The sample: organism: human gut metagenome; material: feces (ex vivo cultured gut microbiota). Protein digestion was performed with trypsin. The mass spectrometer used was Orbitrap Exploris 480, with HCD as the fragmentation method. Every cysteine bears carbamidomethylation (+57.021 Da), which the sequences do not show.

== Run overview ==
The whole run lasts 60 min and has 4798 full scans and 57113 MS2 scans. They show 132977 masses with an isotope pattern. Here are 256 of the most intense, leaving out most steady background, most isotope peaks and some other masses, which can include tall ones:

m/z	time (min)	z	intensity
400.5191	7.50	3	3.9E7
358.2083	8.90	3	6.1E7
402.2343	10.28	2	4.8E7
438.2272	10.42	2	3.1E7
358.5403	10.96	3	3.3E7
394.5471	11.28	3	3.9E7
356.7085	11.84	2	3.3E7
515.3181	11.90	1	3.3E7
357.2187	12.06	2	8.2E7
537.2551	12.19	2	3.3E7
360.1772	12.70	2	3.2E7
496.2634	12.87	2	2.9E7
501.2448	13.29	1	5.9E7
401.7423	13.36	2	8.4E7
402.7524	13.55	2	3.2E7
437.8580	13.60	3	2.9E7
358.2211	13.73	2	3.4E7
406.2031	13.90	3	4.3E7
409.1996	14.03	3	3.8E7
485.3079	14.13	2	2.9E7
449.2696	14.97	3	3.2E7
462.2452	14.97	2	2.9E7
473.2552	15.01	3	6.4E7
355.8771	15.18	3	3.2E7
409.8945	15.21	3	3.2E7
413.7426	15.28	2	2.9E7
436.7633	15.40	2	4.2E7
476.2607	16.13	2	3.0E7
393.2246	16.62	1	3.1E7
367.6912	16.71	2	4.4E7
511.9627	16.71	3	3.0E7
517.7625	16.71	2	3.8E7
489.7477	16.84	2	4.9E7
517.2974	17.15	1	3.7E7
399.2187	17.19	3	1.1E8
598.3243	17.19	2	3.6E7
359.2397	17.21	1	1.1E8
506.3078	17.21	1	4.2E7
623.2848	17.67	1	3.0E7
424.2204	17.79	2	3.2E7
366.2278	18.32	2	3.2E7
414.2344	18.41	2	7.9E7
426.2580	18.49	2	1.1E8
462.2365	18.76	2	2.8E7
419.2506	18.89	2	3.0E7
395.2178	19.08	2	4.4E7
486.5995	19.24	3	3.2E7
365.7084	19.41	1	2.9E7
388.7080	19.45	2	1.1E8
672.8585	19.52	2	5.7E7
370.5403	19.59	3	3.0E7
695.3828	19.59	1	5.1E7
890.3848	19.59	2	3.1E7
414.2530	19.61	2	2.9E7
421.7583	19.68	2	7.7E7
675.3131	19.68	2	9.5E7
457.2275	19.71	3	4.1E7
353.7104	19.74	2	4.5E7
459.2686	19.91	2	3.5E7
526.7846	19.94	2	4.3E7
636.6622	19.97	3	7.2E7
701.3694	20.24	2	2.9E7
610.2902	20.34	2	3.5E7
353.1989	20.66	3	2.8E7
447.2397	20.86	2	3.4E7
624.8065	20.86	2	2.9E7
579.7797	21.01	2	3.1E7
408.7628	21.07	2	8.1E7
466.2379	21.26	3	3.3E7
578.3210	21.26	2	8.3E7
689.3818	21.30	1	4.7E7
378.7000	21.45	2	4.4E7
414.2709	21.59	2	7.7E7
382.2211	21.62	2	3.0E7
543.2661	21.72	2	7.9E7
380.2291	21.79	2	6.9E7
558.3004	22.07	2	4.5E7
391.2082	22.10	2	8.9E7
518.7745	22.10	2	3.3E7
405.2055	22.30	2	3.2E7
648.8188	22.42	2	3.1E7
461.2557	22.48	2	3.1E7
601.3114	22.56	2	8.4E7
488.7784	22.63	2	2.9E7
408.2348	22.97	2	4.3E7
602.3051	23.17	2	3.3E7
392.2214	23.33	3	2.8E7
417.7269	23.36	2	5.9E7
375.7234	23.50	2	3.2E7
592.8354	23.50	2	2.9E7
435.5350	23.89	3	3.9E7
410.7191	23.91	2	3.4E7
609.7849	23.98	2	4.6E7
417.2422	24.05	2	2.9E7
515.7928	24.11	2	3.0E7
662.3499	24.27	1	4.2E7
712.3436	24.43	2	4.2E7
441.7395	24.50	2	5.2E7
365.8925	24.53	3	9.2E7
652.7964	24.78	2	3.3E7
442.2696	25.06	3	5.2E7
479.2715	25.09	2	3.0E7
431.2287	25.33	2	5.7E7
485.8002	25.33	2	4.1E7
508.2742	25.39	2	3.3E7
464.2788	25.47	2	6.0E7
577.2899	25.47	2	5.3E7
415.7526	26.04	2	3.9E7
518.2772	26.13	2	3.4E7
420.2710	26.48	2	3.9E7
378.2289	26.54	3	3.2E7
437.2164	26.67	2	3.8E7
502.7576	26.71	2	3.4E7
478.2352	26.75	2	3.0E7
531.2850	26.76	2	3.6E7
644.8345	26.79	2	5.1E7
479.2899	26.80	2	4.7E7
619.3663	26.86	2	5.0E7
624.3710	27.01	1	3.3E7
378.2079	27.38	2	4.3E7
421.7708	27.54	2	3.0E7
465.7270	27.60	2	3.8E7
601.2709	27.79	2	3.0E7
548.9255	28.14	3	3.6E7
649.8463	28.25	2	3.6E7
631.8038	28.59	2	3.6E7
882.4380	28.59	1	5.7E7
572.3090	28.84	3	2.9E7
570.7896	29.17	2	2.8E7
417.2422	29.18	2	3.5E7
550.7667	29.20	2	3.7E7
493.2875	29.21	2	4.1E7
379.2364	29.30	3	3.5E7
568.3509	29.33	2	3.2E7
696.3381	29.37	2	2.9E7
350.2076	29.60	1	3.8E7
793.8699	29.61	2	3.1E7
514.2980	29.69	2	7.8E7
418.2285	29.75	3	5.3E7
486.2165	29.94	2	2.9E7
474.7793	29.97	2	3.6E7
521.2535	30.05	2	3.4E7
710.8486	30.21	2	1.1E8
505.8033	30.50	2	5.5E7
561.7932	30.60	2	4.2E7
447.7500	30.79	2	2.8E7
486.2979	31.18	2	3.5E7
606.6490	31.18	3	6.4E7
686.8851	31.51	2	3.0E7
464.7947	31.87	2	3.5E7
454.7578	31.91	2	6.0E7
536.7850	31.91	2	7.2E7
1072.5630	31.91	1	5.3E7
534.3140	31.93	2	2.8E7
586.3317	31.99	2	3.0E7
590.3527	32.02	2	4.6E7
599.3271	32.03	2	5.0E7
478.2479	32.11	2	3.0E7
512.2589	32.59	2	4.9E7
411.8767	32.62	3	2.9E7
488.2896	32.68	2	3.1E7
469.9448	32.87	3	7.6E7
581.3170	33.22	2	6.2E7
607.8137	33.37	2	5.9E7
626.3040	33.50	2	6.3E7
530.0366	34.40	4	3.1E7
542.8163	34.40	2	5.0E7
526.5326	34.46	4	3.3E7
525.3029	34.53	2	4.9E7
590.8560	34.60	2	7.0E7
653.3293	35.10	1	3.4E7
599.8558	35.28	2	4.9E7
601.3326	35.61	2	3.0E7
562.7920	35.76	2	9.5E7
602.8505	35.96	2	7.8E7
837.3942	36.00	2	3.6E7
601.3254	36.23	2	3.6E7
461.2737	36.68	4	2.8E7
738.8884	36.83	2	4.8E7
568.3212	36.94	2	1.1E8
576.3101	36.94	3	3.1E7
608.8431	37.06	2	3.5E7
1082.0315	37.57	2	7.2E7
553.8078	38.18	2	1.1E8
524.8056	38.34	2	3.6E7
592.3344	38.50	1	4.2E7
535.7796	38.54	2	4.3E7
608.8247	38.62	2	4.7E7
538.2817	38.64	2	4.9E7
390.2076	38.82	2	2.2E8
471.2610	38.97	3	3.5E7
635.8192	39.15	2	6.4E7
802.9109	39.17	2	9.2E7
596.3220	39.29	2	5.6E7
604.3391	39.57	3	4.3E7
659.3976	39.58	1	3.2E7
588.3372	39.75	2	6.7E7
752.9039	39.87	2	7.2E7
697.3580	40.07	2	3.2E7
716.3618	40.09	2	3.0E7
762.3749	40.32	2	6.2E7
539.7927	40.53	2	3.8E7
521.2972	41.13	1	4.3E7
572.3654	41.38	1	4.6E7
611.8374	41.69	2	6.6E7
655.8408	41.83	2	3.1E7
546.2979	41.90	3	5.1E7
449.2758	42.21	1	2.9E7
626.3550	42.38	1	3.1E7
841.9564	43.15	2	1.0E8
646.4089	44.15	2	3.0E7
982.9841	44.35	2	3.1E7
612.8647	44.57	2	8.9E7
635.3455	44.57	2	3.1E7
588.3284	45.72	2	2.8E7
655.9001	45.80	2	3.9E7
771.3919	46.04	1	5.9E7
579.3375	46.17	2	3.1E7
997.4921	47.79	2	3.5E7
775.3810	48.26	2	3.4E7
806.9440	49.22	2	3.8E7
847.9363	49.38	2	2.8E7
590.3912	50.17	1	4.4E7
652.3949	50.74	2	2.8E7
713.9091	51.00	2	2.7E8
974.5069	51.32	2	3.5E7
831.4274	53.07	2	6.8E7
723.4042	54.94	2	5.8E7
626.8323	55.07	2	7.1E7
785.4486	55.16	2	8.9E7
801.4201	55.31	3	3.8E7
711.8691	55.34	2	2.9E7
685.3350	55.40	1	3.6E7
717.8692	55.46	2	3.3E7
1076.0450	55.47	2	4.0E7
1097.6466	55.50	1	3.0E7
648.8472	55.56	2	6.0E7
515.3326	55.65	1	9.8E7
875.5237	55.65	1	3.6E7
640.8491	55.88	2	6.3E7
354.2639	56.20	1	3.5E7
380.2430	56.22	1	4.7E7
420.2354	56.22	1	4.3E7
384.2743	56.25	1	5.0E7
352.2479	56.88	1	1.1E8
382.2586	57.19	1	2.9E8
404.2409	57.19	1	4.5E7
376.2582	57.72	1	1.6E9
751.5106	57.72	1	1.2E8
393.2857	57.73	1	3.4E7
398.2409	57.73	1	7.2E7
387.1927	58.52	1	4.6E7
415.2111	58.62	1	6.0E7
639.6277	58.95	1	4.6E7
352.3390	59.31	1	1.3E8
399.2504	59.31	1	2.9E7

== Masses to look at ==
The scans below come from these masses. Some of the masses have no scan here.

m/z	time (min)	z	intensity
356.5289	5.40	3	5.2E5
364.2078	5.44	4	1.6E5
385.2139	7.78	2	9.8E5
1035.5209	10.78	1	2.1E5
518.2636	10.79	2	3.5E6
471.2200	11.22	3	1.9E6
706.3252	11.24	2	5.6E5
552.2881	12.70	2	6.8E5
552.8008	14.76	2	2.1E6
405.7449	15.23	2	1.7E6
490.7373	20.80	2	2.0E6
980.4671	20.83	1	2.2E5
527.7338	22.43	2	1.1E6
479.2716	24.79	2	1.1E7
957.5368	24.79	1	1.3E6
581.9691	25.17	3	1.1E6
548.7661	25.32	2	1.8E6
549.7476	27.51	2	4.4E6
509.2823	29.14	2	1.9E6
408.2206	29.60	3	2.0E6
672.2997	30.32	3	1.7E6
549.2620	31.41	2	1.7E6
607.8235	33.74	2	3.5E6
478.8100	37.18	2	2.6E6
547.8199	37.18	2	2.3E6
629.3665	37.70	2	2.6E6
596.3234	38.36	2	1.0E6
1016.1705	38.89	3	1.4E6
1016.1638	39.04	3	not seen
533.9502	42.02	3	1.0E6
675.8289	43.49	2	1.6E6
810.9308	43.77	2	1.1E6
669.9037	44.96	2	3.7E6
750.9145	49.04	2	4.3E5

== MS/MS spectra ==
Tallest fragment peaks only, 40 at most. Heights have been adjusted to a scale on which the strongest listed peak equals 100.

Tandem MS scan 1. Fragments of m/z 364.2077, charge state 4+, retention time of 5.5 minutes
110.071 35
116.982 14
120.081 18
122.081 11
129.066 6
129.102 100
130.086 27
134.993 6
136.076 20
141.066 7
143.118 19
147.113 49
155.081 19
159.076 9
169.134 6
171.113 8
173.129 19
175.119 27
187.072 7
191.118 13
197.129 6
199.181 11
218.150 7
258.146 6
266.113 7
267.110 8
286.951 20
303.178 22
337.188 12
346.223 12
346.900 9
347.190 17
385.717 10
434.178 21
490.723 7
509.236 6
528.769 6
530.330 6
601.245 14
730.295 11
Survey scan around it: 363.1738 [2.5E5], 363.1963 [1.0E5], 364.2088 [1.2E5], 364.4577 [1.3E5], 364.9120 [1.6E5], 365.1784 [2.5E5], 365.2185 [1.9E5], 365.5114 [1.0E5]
Sequence: no reliable match

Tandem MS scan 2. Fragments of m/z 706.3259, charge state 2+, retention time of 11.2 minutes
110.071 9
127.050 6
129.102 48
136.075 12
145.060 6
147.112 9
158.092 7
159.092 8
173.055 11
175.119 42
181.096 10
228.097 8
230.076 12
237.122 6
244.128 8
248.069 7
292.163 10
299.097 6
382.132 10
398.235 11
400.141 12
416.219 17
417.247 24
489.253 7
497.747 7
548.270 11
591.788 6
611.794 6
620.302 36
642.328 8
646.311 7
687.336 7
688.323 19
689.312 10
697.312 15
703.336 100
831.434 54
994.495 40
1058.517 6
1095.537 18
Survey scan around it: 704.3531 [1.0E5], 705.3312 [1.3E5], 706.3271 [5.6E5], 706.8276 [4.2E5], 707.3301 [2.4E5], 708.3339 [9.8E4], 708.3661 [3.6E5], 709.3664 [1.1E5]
Sequence: GDGSTYKGNDIER 99%
Fragment assignments:
* 136.075 = imm. Y
* 145.060 = a2
* 158.092 = y1-NH3
* 173.055 = b2
* 175.119 = y1
* 230.076 = b3
* 292.163 = internal YK
* 299.097 = b4-H2O
* 400.141 = b5-H2O
* 416.219 = y7++
* 417.247 = y3
* 497.747 = y8++
* 548.270 = y9++
* 591.788 = y10++
* 611.794 = y11-NH3++
* 620.302 = y11++
* 646.311 = y5
* 697.312 = precursor-H2O++
* 703.336 = y6
* 831.434 = y7
* 994.495 = y8
* 1095.537 = y9

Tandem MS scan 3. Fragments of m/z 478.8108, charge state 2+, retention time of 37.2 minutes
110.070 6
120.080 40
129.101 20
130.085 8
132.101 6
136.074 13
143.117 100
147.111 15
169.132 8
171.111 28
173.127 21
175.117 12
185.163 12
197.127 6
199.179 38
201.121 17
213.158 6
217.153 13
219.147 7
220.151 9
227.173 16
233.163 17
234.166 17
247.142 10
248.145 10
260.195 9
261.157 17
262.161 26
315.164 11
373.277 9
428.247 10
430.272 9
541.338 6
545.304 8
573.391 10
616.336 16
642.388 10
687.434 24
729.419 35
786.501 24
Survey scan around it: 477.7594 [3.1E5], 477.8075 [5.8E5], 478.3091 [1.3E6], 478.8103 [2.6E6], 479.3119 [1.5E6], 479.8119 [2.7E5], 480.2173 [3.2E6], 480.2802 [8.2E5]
Sequence: GIVNSILIK 99%
Fragment assignments:
* 129.101 = y1-H2O
* 130.085 = y1-NH3
* 143.117 = a2
* 147.111 = y1
* 171.111 = b2
* 260.195 = y2
* 315.164 = internal NSI
* 373.277 = y3
* 428.247 = internal NSIL
* 573.391 = y5
* 687.434 = y6
* 786.501 = y7

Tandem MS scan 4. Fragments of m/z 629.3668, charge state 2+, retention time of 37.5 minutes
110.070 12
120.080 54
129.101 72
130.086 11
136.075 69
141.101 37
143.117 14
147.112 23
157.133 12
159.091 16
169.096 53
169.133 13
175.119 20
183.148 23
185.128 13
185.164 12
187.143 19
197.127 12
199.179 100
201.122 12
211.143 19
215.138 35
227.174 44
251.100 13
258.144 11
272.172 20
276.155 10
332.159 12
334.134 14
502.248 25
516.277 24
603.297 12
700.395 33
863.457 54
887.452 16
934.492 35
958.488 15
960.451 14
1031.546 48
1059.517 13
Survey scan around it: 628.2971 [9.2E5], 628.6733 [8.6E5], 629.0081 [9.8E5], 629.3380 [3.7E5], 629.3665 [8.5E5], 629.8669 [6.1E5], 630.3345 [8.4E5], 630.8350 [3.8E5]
Sequence: LIPAYSEVLPR 99%
Fragment assignments:
* 136.075 = imm. Y
* 141.101 = internal PA-CO
* 169.096 = internal PA
* 175.119 = y1
* 183.148 = internal IP-CO
* 199.179 = a2
* 211.143 = internal IP
* 227.174 = b2
* 251.100 = internal YS
* 272.172 = y2
* 332.159 = internal PAY
* 516.277 = y9++
* 700.395 = y6
* 863.457 = y7
* 934.492 = y8
* 1031.546 = y9

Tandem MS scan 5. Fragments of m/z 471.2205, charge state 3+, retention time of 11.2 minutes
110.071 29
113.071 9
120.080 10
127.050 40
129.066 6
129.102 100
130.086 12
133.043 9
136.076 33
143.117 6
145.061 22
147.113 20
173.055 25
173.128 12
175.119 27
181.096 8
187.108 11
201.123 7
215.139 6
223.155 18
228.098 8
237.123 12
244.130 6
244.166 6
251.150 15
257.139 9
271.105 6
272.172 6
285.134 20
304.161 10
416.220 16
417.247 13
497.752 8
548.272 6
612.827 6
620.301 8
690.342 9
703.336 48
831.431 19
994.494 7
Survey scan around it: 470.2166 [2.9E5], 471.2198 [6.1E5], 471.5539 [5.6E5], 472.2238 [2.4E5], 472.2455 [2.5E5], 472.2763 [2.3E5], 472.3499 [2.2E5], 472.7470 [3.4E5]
Same neutral mass as scan 2, in a different charge state and at about the same time. The peaks in common include that scan's y3, y6, y7, y7++, y8, y8++, y9++ and y11++.
Sequence: GDGSTYKGNDIER 99%
Fragment assignments:
* 136.076 = imm. Y
* 145.061 = a2
* 173.055 = b2
* 175.119 = y1
* 304.161 = y2
* 416.220 = y7++
* 417.247 = y3
* 497.752 = y8++
* 548.272 = y9++
* 620.301 = y11++
* 703.336 = y6
* 831.431 = y7
* 994.494 = y8

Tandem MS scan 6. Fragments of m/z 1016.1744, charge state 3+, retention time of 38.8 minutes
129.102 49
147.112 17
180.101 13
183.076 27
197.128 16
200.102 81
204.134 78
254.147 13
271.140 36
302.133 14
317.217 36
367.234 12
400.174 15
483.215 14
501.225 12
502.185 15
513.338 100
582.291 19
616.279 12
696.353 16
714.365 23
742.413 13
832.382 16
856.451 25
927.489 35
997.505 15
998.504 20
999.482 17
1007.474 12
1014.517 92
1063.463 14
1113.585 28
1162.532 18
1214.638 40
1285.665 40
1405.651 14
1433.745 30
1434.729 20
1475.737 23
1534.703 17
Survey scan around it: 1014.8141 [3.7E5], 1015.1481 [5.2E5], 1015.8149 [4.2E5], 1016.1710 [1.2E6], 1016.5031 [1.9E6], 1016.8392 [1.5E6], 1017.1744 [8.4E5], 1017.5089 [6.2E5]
Sequence: AQAETVGDNYDKIEQVATVSANNDPVIGK 99%
Fragment assignments:
* 129.102 = y1-H2O
* 147.112 = y1
* 183.076 = b2-NH3
* 197.128 = internal PV
* 200.102 = b2
* 204.134 = y2
* 271.140 = b3
* 302.133 = internal AET
* 317.217 = y3
* 367.234 = internal PVIG
* 483.215 = b5-H2O
* 501.225 = b5
* 513.338 = y5
* 582.291 = b6-H2O
* 742.413 = y7
* 856.451 = y8
* 927.489 = y9
* 1014.517 = y10
* 1113.585 = y11
* 1214.638 = y12
* 1285.665 = y13
* 1405.651 = b13
* 1534.703 = b14

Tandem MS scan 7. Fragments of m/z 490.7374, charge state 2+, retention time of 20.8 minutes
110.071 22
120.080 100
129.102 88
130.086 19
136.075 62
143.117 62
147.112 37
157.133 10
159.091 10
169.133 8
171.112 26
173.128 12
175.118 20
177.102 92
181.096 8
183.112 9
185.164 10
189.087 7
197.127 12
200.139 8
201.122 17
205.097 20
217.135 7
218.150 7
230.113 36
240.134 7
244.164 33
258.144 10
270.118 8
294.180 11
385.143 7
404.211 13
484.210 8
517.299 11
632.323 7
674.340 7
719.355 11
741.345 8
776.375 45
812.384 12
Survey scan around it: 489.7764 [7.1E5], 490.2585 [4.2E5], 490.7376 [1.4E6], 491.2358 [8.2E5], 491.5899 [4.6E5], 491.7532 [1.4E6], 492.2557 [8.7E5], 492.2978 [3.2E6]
Sequence: GFGSDLGAEK 99%
Fragment assignments:
* 120.080 = imm. F
* 129.102 = y1-H2O
* 130.086 = y1-NH3
* 143.117 = internal LG-CO
* 147.112 = y1
* 171.112 = internal LG
* 177.102 = a2
* 205.097 = b2
* 258.144 = y2-H2O
* 404.211 = y4
* 517.299 = y5
* 632.323 = y6
* 719.355 = y7
* 776.375 = y8

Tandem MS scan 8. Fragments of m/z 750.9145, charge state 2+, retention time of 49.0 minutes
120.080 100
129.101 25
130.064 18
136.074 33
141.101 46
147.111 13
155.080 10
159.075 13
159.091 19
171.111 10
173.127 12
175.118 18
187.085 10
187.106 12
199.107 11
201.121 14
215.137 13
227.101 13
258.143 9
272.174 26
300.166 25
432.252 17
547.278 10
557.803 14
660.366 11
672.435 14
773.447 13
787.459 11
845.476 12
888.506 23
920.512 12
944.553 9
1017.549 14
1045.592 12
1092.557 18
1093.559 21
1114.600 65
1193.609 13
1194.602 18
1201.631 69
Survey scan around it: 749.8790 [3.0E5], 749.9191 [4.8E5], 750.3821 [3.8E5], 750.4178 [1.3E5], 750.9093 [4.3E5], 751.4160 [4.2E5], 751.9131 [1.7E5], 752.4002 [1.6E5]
Sequence: IWSPETDLLLASR 90%
Fragment assignments:
* 159.091 = imm. W
* 175.118 = y1
* 272.174 = a2
* 300.166 = b2
* 557.803 = y10++
* 672.435 = y6
* 787.459 = y7
* 888.506 = y8
* 1017.549 = y9
* 1114.600 = y10
* 1201.631 = y11

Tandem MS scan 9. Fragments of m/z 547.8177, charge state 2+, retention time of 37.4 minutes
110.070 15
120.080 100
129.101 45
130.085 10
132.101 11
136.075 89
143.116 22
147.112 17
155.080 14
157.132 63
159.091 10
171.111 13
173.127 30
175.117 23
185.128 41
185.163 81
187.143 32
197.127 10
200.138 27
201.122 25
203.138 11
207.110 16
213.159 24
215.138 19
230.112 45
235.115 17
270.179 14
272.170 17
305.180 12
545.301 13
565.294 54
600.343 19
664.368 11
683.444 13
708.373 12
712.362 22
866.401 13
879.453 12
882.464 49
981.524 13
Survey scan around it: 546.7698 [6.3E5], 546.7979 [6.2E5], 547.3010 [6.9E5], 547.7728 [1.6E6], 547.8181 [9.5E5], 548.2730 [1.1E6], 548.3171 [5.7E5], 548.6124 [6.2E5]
Sequence: IVGIFPYGTK 98%
Fragment assignments:
* 120.080 = imm. F
* 129.101 = y1-H2O
* 130.085 = y1-NH3
* 136.075 = imm. Y
* 143.116 = internal GI-CO
* 147.112 = y1
* 171.111 = internal GI
* 185.163 = a2
* 213.159 = b2
* 270.179 = b3
* 305.180 = y3
* 565.294 = y5
* 712.362 = y6
* 882.464 = y8
* 981.524 = y9

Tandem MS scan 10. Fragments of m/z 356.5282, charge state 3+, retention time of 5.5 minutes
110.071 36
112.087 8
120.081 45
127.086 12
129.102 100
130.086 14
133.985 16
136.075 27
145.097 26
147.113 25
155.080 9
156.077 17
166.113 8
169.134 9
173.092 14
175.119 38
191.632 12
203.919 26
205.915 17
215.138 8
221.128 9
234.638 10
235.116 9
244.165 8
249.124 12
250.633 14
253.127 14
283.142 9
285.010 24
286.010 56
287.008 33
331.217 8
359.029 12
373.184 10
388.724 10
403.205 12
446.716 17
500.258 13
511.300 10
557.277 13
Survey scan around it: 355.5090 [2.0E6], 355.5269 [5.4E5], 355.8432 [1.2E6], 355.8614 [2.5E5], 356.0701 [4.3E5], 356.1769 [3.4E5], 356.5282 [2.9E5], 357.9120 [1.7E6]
Sequence: GRPVTGPNNR 75%
Fragment assignments:
* 112.087 = imm. R-NH3
* 175.119 = y1
* 250.633 = y4++
* 403.205 = y3
* 500.258 = y4
* 511.300 = b5
* 557.277 = y5

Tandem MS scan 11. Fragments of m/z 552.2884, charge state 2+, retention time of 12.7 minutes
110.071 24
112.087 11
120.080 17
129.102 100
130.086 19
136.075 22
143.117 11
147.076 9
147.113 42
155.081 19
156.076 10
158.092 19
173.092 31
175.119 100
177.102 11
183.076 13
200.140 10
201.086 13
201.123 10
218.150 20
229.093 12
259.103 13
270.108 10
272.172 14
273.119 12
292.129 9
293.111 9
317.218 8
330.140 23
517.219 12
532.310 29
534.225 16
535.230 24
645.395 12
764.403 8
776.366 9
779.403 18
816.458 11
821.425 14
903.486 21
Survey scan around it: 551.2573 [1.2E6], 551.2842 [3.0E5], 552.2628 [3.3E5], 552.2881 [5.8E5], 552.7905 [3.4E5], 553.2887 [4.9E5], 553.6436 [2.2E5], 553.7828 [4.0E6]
Sequence: EASGNISQVAK 99%
Fragment assignments:
* 129.102 = y1-H2O
* 130.086 = y1-NH3
* 147.113 = y1
* 173.092 = a2
* 183.076 = b2-H2O
* 200.140 = y2-H2O
* 201.086 = b2
* 201.123 = y2-NH3
* 218.150 = y2
* 259.103 = internal SGN
* 270.108 = b3-H2O
* 317.218 = y3
* 330.140 = internal ASGN
* 532.310 = y5
* 645.395 = y6
* 816.458 = y8
* 903.486 = y9

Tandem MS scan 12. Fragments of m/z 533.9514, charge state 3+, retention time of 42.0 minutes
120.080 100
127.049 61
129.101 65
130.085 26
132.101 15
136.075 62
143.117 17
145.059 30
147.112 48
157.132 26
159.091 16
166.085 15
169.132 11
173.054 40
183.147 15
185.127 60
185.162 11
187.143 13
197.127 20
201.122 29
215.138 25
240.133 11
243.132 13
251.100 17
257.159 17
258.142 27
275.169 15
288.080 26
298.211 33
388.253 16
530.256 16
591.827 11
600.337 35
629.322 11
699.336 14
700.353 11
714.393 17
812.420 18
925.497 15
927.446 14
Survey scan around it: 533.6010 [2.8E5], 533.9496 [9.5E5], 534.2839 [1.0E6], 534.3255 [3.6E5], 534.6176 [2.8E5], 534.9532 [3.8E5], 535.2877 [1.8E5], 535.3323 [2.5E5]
Sequence: GDDIIRDANELLQK 90%
Fragment assignments:
* 129.101 = y1-H2O
* 130.085 = y1-NH3
* 145.059 = a2
* 147.112 = y1
* 173.054 = b2
* 257.159 = y2-H2O
* 258.142 = y2-NH3
* 275.169 = y2
* 288.080 = b3
* 388.253 = y3
* 591.827 = y10-NH3++
* 600.337 = y10++
* 714.393 = y12++

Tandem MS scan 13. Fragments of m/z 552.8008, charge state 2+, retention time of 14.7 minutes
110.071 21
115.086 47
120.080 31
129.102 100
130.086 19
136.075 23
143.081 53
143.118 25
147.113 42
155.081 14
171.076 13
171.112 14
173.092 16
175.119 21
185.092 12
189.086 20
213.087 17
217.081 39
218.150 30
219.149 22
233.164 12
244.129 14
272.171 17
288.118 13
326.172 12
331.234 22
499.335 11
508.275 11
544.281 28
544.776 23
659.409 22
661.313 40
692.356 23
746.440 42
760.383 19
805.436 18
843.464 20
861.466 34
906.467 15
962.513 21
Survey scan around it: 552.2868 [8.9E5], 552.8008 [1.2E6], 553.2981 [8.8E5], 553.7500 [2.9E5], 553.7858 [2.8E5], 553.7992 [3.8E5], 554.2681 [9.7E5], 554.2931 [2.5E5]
Sequence: AATDSGTAVLAK 99%
Fragment assignments:
* 115.086 = a2
* 129.102 = y1-H2O
* 130.086 = y1-NH3
* 143.081 = b2
* 143.118 = internal AV-CO
* 147.113 = y1
* 155.081 = internal AT-H2O
* 171.112 = internal AV
* 173.092 = internal AT
* 189.086 = internal TD-CO
* 217.081 = internal TD
* 218.150 = y2
* 244.129 = b3
* 288.118 = internal ATD
* 331.234 = y3
* 508.275 = y11-H2O++
* 544.281 = precursor-NH3++
* 659.409 = y7
* 746.440 = y8
* 843.464 = y9-H2O
* 861.466 = y9
* 962.513 = y10

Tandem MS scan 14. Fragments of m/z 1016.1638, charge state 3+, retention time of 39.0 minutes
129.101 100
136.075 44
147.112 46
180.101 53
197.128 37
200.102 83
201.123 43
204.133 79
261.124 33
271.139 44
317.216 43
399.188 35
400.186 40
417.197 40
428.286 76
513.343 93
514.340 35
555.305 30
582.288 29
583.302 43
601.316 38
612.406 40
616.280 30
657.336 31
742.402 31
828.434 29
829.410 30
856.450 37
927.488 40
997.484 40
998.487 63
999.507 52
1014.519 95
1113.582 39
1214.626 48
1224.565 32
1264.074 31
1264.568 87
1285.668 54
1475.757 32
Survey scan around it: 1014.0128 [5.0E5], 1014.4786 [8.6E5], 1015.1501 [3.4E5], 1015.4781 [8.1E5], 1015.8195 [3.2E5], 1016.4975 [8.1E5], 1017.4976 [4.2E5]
Same precursor as scan 6 and at about the same time. Shared peaks include scan 6's y5, y7, y8, y9, y10, y11, y12 and y13.
Sequence: AQAETVGDNYDKIEQVATVSANNDPVIGK 90%
Fragment assignments:
* 129.101 = y1-H2O
* 136.075 = imm. Y
* 147.112 = y1
* 197.128 = internal PV
* 200.102 = b2
* 201.123 = internal TV
* 204.133 = y2
* 271.139 = b3
* 317.216 = y3
* 400.186 = b4
* 513.343 = y5
* 582.288 = b6-H2O
* 742.402 = y7
* 856.450 = y8
* 927.488 = y9
* 997.484 = y10-NH3
* 999.507 = y19++
* 1014.519 = y10
* 1113.582 = y11
* 1214.626 = y12
* 1285.668 = y13

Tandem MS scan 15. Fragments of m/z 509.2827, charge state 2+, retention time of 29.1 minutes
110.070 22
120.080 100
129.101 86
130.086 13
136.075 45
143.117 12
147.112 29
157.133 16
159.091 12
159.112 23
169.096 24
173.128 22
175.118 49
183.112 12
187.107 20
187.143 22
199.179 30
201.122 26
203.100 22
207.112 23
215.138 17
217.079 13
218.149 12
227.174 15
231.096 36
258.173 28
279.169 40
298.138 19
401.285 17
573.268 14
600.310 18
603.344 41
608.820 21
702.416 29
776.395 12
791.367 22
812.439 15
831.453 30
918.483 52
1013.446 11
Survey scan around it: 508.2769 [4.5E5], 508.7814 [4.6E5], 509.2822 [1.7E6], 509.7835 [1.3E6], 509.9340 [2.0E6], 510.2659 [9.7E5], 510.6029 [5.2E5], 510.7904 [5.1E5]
Sequence: VSEVSDILR 99%
Fragment assignments:
* 159.112 = a2
* 169.096 = b2-H2O
* 175.118 = y1
* 187.107 = b2
* 298.138 = b3-H2O
* 401.285 = y3
* 603.344 = y5
* 702.416 = y6
* 831.453 = y7
* 918.483 = y8

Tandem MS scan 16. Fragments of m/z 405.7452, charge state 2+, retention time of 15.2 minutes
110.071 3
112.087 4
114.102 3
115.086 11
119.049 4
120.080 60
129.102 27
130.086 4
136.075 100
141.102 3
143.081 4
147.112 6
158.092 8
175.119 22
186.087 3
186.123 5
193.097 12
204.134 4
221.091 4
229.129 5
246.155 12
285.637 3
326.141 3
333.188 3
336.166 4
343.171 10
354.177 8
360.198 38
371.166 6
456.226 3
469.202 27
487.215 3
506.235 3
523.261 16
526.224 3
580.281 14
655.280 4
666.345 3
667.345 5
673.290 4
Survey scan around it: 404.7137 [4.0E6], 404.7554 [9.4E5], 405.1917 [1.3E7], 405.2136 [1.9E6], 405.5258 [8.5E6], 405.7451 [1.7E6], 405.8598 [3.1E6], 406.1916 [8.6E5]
Sequence: unknown

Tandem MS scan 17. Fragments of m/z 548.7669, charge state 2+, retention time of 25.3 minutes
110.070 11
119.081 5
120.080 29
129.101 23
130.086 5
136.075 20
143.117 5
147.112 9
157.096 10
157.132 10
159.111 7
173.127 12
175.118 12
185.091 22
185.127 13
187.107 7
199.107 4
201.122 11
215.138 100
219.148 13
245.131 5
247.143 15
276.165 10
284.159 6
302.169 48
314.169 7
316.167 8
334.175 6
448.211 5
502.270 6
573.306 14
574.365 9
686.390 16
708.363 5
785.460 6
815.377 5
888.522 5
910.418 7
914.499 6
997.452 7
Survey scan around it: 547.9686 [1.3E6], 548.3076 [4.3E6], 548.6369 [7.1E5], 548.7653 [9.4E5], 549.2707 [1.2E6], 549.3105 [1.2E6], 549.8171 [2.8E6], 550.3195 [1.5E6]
Sequence: VSSDFLGDTR 90%
Fragment assignments:
* 120.080 = imm. F
* 159.111 = a2
* 175.118 = y1
* 187.107 = b2
* 276.165 = y2
* 448.211 = y4
* 708.363 = y6
* 910.418 = y8
* 997.452 = y9

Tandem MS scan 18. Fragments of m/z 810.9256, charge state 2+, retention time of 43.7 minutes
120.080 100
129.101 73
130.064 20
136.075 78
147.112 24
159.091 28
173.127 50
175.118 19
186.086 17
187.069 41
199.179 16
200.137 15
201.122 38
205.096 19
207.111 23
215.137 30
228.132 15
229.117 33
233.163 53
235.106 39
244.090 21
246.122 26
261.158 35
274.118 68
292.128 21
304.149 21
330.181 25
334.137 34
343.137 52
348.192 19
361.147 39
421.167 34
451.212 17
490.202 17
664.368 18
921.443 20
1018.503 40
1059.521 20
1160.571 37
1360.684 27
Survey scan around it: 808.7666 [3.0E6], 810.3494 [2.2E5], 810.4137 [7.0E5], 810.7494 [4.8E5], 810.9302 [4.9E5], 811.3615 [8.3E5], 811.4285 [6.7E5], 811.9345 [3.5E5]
Sequence: IFSLTNEEVQELAK 90%
Fragment assignments:
* 120.080 = imm. F
* 129.101 = y1-H2O
* 147.112 = y1
* 200.137 = y2-H2O
* 201.122 = y2-NH3
* 233.163 = a2
* 261.158 = b2
* 330.181 = b3-H2O
* 348.192 = b3
* 1059.521 = y9
* 1160.571 = y10
* 1360.684 = y12

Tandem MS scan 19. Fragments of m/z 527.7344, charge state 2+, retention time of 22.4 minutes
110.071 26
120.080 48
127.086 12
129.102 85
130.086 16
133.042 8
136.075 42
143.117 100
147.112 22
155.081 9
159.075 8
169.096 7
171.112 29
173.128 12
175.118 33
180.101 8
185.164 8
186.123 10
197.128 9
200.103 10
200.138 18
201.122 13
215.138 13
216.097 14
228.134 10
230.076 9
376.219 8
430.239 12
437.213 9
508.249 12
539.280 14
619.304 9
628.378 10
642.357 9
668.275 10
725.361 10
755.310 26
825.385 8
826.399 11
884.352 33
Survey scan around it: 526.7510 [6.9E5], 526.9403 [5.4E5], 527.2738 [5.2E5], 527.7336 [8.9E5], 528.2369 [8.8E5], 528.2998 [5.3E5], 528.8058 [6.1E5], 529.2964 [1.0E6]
Sequence: GIESCAFDR 99%
Fragment assignments:
* 120.080 = imm. F
* 133.042 = imm. C(cam)
* 143.117 = a2
* 171.112 = b2
* 175.118 = y1
* 437.213 = y3
* 508.249 = y4
* 668.275 = y5
* 755.310 = y6
* 884.352 = y7

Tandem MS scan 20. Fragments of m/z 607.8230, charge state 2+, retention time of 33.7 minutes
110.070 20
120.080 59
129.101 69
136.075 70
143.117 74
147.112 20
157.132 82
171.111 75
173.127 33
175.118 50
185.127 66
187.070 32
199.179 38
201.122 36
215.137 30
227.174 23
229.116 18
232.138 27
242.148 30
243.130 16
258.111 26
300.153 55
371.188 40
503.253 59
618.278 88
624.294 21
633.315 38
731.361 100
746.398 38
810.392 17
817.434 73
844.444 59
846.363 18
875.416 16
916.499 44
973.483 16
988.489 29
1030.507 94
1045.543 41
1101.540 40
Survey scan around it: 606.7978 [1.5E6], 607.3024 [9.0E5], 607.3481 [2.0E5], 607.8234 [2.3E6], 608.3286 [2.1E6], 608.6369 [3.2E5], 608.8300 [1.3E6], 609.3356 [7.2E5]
Sequence: LAGELLDAAEGR 99%
Fragment assignments:
* 157.132 = a2
* 175.118 = y1
* 185.127 = b2
* 187.070 = internal GE
* 199.179 = internal LL-CO
* 201.122 = internal LD-CO
* 215.137 = internal EL-CO
* 227.174 = internal LL
* 229.116 = internal LD
* 232.138 = y2
* 242.148 = b3
* 243.130 = internal EL
* 300.153 = internal GEL
* 371.188 = b4
* 503.253 = y5
* 618.278 = y6
* 731.361 = y7
* 844.444 = y8
* 973.483 = y9
* 1030.507 = y10
* 1101.540 = y11

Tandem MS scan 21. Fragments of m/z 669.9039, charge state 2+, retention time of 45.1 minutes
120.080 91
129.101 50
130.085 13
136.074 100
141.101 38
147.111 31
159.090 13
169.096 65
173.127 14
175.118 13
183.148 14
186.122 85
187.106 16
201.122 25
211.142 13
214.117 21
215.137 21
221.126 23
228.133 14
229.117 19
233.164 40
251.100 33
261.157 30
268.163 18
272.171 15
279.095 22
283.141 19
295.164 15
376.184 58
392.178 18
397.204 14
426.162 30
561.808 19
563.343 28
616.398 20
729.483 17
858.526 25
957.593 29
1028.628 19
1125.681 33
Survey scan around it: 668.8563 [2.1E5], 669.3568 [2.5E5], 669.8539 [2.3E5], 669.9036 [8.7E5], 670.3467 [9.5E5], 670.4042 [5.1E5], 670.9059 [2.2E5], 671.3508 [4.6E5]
Sequence: NVPAVELGSIVIK 99%
Fragment assignments:
* 129.101 = y1-H2O
* 130.085 = y1-NH3
* 147.111 = y1
* 186.122 = a2
* 214.117 = b2
* 268.163 = internal VPA
* 397.204 = internal PAVE
* 563.343 = y11++
* 616.398 = y6
* 729.483 = y7
* 858.526 = y8
* 957.593 = y9
* 1028.628 = y10
* 1125.681 = y11

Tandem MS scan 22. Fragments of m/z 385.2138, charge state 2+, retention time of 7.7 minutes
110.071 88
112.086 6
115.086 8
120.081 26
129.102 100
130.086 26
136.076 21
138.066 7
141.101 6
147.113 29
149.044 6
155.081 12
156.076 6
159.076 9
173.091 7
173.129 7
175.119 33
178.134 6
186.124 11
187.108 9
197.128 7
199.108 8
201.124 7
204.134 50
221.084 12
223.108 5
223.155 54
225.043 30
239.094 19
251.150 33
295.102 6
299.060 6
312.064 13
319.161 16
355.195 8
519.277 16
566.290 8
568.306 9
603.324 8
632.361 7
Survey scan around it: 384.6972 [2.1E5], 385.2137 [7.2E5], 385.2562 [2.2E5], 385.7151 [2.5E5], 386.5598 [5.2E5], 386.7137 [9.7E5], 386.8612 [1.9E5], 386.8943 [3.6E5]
Sequence: HITVDGK 98%
Fragment assignments:
* 110.071 = imm. H
* 129.102 = y1-H2O
* 130.086 = y1-NH3
* 147.113 = y1
* 173.129 = internal TV-CO
* 186.124 = y2-H2O
* 187.108 = y2-NH3
* 201.124 = internal TV
* 204.134 = y2
* 223.155 = a2
* 251.150 = b2
* 319.161 = y3
* 519.277 = y5
* 566.290 = b5
* 632.361 = y6

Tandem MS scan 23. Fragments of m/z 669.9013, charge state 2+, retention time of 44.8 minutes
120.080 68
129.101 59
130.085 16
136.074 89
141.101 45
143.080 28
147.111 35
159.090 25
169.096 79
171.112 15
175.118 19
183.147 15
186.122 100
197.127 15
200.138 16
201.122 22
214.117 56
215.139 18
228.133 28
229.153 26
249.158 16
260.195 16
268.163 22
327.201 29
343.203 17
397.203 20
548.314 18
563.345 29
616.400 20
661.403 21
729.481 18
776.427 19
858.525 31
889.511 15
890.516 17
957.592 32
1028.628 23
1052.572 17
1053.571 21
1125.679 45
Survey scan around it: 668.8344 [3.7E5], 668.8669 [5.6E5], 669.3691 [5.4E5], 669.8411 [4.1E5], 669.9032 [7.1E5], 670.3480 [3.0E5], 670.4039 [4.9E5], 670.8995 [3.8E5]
Same precursor as scan 21 and at about the same time. Shared peaks include scan 21's y1, y6, y7, y8, y9, y10, y11 and y11++.
Sequence: NVPAVELGSIVIK 99%
Fragment assignments:
* 129.101 = y1-H2O
* 130.085 = y1-NH3
* 147.111 = y1
* 186.122 = a2
* 214.117 = b2
* 260.195 = y2
* 268.163 = internal VPA
* 397.203 = internal PAVE
* 563.345 = y11++
* 616.400 = y6
* 729.481 = y7
* 858.525 = y8
* 957.592 = y9
* 1028.628 = y10
* 1125.679 = y11

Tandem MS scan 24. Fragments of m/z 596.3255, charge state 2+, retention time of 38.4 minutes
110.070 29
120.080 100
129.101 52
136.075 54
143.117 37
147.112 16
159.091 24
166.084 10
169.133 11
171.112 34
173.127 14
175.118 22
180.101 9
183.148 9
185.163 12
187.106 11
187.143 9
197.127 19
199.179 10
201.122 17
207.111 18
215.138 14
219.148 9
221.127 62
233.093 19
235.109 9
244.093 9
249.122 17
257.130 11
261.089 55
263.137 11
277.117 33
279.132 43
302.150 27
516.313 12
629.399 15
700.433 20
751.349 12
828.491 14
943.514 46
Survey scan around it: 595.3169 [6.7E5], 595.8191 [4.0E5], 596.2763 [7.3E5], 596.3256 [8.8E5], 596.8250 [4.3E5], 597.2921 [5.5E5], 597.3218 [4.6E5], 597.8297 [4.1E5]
Sequence: TFDQAIELVR 99%
Fragment assignments:
* 120.080 = imm. F
* 175.118 = y1
* 221.127 = a2
* 249.122 = b2
* 516.313 = y4
* 629.399 = y5
* 700.433 = y6
* 828.491 = y7
* 943.514 = y8

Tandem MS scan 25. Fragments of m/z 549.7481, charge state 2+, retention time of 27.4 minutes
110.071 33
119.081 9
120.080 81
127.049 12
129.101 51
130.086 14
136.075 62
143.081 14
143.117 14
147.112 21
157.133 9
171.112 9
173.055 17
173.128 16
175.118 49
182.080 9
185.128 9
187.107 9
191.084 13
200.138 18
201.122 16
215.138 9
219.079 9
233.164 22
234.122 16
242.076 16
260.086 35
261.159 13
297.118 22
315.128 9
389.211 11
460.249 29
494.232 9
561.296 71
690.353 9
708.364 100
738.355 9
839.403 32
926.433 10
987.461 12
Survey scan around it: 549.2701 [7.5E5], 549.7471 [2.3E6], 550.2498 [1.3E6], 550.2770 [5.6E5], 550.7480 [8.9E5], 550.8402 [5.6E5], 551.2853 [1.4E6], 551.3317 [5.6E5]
Sequence: GDSMFTAVDR 99%
Fragment assignments:
* 120.080 = imm. F
* 143.117 = internal AV-CO
* 171.112 = internal AV
* 173.055 = b2
* 175.118 = y1
* 191.084 = internal SM-CO
* 219.079 = internal SM
* 242.076 = b3-H2O
* 260.086 = b3
* 389.211 = y3
* 460.249 = y4
* 561.296 = y5
* 690.353 = y6-H2O
* 708.364 = y6
* 839.403 = y7
* 926.433 = y8

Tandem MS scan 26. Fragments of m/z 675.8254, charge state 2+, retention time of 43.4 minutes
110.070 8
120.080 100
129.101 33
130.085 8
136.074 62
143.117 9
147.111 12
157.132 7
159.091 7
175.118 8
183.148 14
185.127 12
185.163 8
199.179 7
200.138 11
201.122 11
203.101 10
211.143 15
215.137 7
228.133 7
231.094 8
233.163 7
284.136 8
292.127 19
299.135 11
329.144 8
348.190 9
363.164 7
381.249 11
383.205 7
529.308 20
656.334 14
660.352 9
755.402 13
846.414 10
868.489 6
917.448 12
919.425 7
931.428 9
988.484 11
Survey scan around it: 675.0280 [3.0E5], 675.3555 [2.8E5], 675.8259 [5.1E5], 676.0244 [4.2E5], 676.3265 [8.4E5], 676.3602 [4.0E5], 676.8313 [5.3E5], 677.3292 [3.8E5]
Sequence: SGFAAAADMPWVK 99%
Fragment assignments:
* 120.080 = imm. F
* 129.101 = y1-H2O
* 130.085 = y1-NH3
* 147.111 = y1
* 159.091 = imm. W
* 292.127 = b3
* 329.144 = internal AAAD
* 363.164 = b4
* 383.205 = internal PWV
* 529.308 = y4
* 660.352 = y5
* 846.414 = y7
* 917.448 = y8
* 988.484 = y9

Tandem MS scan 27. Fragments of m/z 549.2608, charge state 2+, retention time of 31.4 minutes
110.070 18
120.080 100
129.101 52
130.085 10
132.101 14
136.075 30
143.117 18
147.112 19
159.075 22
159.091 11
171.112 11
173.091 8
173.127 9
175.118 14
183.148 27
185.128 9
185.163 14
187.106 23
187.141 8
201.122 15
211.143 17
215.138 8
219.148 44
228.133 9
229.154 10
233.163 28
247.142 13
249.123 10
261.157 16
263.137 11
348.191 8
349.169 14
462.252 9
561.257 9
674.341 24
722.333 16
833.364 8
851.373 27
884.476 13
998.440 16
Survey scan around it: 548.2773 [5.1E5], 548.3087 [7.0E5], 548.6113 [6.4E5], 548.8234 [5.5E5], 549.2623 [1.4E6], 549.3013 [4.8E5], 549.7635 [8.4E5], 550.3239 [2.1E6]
Sequence: VFEMELSDK 99%
Fragment assignments:
* 120.080 = imm. F
* 129.101 = y1-H2O
* 130.085 = y1-NH3
* 147.112 = y1
* 219.148 = a2
* 247.142 = b2
* 348.191 = a3
* 349.169 = y3
* 462.252 = y4
* 722.333 = y6
* 833.364 = y7-H2O
* 851.373 = y7
* 998.440 = y8

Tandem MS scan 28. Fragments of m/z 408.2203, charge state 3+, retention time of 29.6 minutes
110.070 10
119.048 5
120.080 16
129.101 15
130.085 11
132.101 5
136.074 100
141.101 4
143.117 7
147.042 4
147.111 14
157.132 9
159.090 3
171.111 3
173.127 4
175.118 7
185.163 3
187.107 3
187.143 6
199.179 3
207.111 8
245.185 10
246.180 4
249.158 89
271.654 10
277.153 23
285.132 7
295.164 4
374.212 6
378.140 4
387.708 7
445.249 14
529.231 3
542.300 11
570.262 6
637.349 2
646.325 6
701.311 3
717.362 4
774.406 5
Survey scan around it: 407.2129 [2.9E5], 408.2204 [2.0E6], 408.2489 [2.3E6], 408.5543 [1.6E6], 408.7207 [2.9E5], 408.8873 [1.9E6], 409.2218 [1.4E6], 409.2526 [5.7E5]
Sequence: YATIHDYLVK 85%
Fragment assignments:
* 110.070 = imm. H
* 129.101 = y1-H2O
* 130.085 = y1-NH3
* 136.074 = imm. Y
* 147.111 = y1
* 207.111 = a2
* 246.180 = y2
* 387.708 = y6++
* 637.349 = y5
* 701.311 = b6
* 774.406 = y6

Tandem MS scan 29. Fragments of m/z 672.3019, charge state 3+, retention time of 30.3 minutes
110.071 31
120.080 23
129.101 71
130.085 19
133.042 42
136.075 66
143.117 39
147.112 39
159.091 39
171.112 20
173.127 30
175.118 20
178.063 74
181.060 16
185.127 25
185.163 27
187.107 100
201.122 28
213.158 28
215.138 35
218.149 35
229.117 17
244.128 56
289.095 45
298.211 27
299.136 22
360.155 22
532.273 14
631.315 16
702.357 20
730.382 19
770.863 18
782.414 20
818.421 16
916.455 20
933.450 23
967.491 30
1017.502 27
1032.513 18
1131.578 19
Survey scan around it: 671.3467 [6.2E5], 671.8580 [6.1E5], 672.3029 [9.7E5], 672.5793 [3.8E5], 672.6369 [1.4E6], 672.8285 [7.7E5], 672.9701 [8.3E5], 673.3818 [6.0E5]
Sequence: CQWSDEELGQHLNAEAK 90%
Fragment assignments:
* 110.071 = imm. H
* 129.101 = y1-H2O
* 130.085 = y1-NH3
* 133.042 = a1
* 147.112 = y1
* 159.091 = imm. W
* 201.122 = y2-NH3
* 218.149 = y2
* 289.095 = b2
* 532.273 = y5
* 770.863 = y14++
* 782.414 = y7
* 967.491 = y9

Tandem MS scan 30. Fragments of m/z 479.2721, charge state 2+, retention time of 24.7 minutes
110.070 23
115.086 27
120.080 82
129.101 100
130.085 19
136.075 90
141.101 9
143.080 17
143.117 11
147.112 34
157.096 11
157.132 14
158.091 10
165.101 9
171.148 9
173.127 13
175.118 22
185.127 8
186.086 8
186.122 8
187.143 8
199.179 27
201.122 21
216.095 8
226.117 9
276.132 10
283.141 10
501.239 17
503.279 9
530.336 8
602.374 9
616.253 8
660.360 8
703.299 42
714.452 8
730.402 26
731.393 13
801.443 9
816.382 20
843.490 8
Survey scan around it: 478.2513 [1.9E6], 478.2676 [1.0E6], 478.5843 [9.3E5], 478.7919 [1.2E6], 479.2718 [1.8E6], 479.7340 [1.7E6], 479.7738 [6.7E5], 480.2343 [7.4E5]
Sequence: GVNALADAVK 90%
Fragment assignments:
* 129.101 = a2
* 130.085 = y1-NH3
* 147.112 = y1
* 157.096 = b2
* 503.279 = y5
* 801.443 = y8

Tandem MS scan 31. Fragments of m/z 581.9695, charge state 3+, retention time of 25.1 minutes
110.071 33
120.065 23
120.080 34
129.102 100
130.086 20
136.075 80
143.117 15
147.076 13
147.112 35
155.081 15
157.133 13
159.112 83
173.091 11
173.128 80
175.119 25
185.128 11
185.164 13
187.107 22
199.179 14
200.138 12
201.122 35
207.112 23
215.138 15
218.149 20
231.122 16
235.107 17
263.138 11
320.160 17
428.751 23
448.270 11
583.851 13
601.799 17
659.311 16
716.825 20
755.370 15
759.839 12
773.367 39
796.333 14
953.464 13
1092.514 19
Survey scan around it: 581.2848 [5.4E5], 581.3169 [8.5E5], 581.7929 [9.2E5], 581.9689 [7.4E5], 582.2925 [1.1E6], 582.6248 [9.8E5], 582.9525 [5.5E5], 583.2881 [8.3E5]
Sequence: SVSIKHPDSEAFIDAK 85%
Fragment assignments:
* 110.071 = imm. H
* 120.080 = imm. F
* 129.102 = y1-H2O
* 130.086 = y1-NH3
* 147.112 = y1
* 159.112 = a2
* 187.107 = b2
* 200.138 = y2-H2O
* 201.122 = y2-NH3
* 218.149 = y2
* 755.370 = b14-NH3++
* 1092.514 = y10

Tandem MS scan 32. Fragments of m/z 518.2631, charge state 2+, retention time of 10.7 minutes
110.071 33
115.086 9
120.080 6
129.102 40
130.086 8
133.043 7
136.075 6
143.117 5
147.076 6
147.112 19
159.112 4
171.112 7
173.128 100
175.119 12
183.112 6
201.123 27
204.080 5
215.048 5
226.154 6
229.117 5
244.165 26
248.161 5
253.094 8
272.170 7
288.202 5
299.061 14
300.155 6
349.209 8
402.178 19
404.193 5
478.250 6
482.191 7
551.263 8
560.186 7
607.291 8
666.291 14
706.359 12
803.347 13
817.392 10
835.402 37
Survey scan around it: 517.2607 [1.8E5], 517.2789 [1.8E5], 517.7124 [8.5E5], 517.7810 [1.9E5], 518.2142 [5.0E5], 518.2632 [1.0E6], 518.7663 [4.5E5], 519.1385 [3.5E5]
Sequence: TVEVEETTK 99%
Fragment assignments:
* 129.102 = y1-H2O
* 130.086 = y1-NH3
* 147.112 = y1
* 173.128 = a2
* 183.112 = b2-H2O
* 201.123 = b2
* 229.117 = internal VE
* 248.161 = y2
* 349.209 = y3
* 478.250 = y4
* 607.291 = y5
* 706.359 = y6
* 817.392 = y7-H2O
* 835.402 = y7

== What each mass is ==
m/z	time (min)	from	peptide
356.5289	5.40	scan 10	GRPVTGPNNR (uncertain)
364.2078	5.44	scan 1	unknown
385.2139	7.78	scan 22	HITVDGK
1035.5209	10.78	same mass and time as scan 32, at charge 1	TVEVEETTK
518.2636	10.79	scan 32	TVEVEETTK
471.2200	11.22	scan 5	GDGSTYKGNDIER
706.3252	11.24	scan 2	GDGSTYKGNDIER
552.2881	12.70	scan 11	EASGNISQVAK
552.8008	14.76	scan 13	AATDSGTAVLAK
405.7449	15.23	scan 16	unknown
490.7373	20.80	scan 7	GFGSDLGAEK
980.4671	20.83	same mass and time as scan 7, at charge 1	GFGSDLGAEK
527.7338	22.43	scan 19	GIESCAFDR
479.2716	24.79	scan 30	GVNALADAVK
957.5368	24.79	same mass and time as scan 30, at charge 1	GVNALADAVK
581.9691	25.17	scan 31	SVSIKHPDSEAFIDAK
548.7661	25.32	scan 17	VSSDFLGDTR
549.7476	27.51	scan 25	GDSMFTAVDR
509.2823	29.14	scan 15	VSEVSDILR
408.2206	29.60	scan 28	YATIHDYLVK
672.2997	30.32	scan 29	CQWSDEELGQHLNAEAK
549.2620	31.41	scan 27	VFEMELSDK
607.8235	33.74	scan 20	LAGELLDAAEGR
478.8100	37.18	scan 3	GIVNSILIK
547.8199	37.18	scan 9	IVGIFPYGTK
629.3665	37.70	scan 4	LIPAYSEVLPR
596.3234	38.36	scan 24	TFDQAIELVR
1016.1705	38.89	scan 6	AQAETVGDNYDKIEQVATVSANNDPVIGK
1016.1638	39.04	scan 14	AQAETVGDNYDKIEQVATVSANNDPVIGK
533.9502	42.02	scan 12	GDDIIRDANELLQK
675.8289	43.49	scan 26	SGFAAAADMPWVK
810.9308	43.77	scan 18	IFSLTNEEVQELAK
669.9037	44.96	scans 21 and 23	NVPAVELGSIVIK
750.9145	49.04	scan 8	IWSPETDLLLASR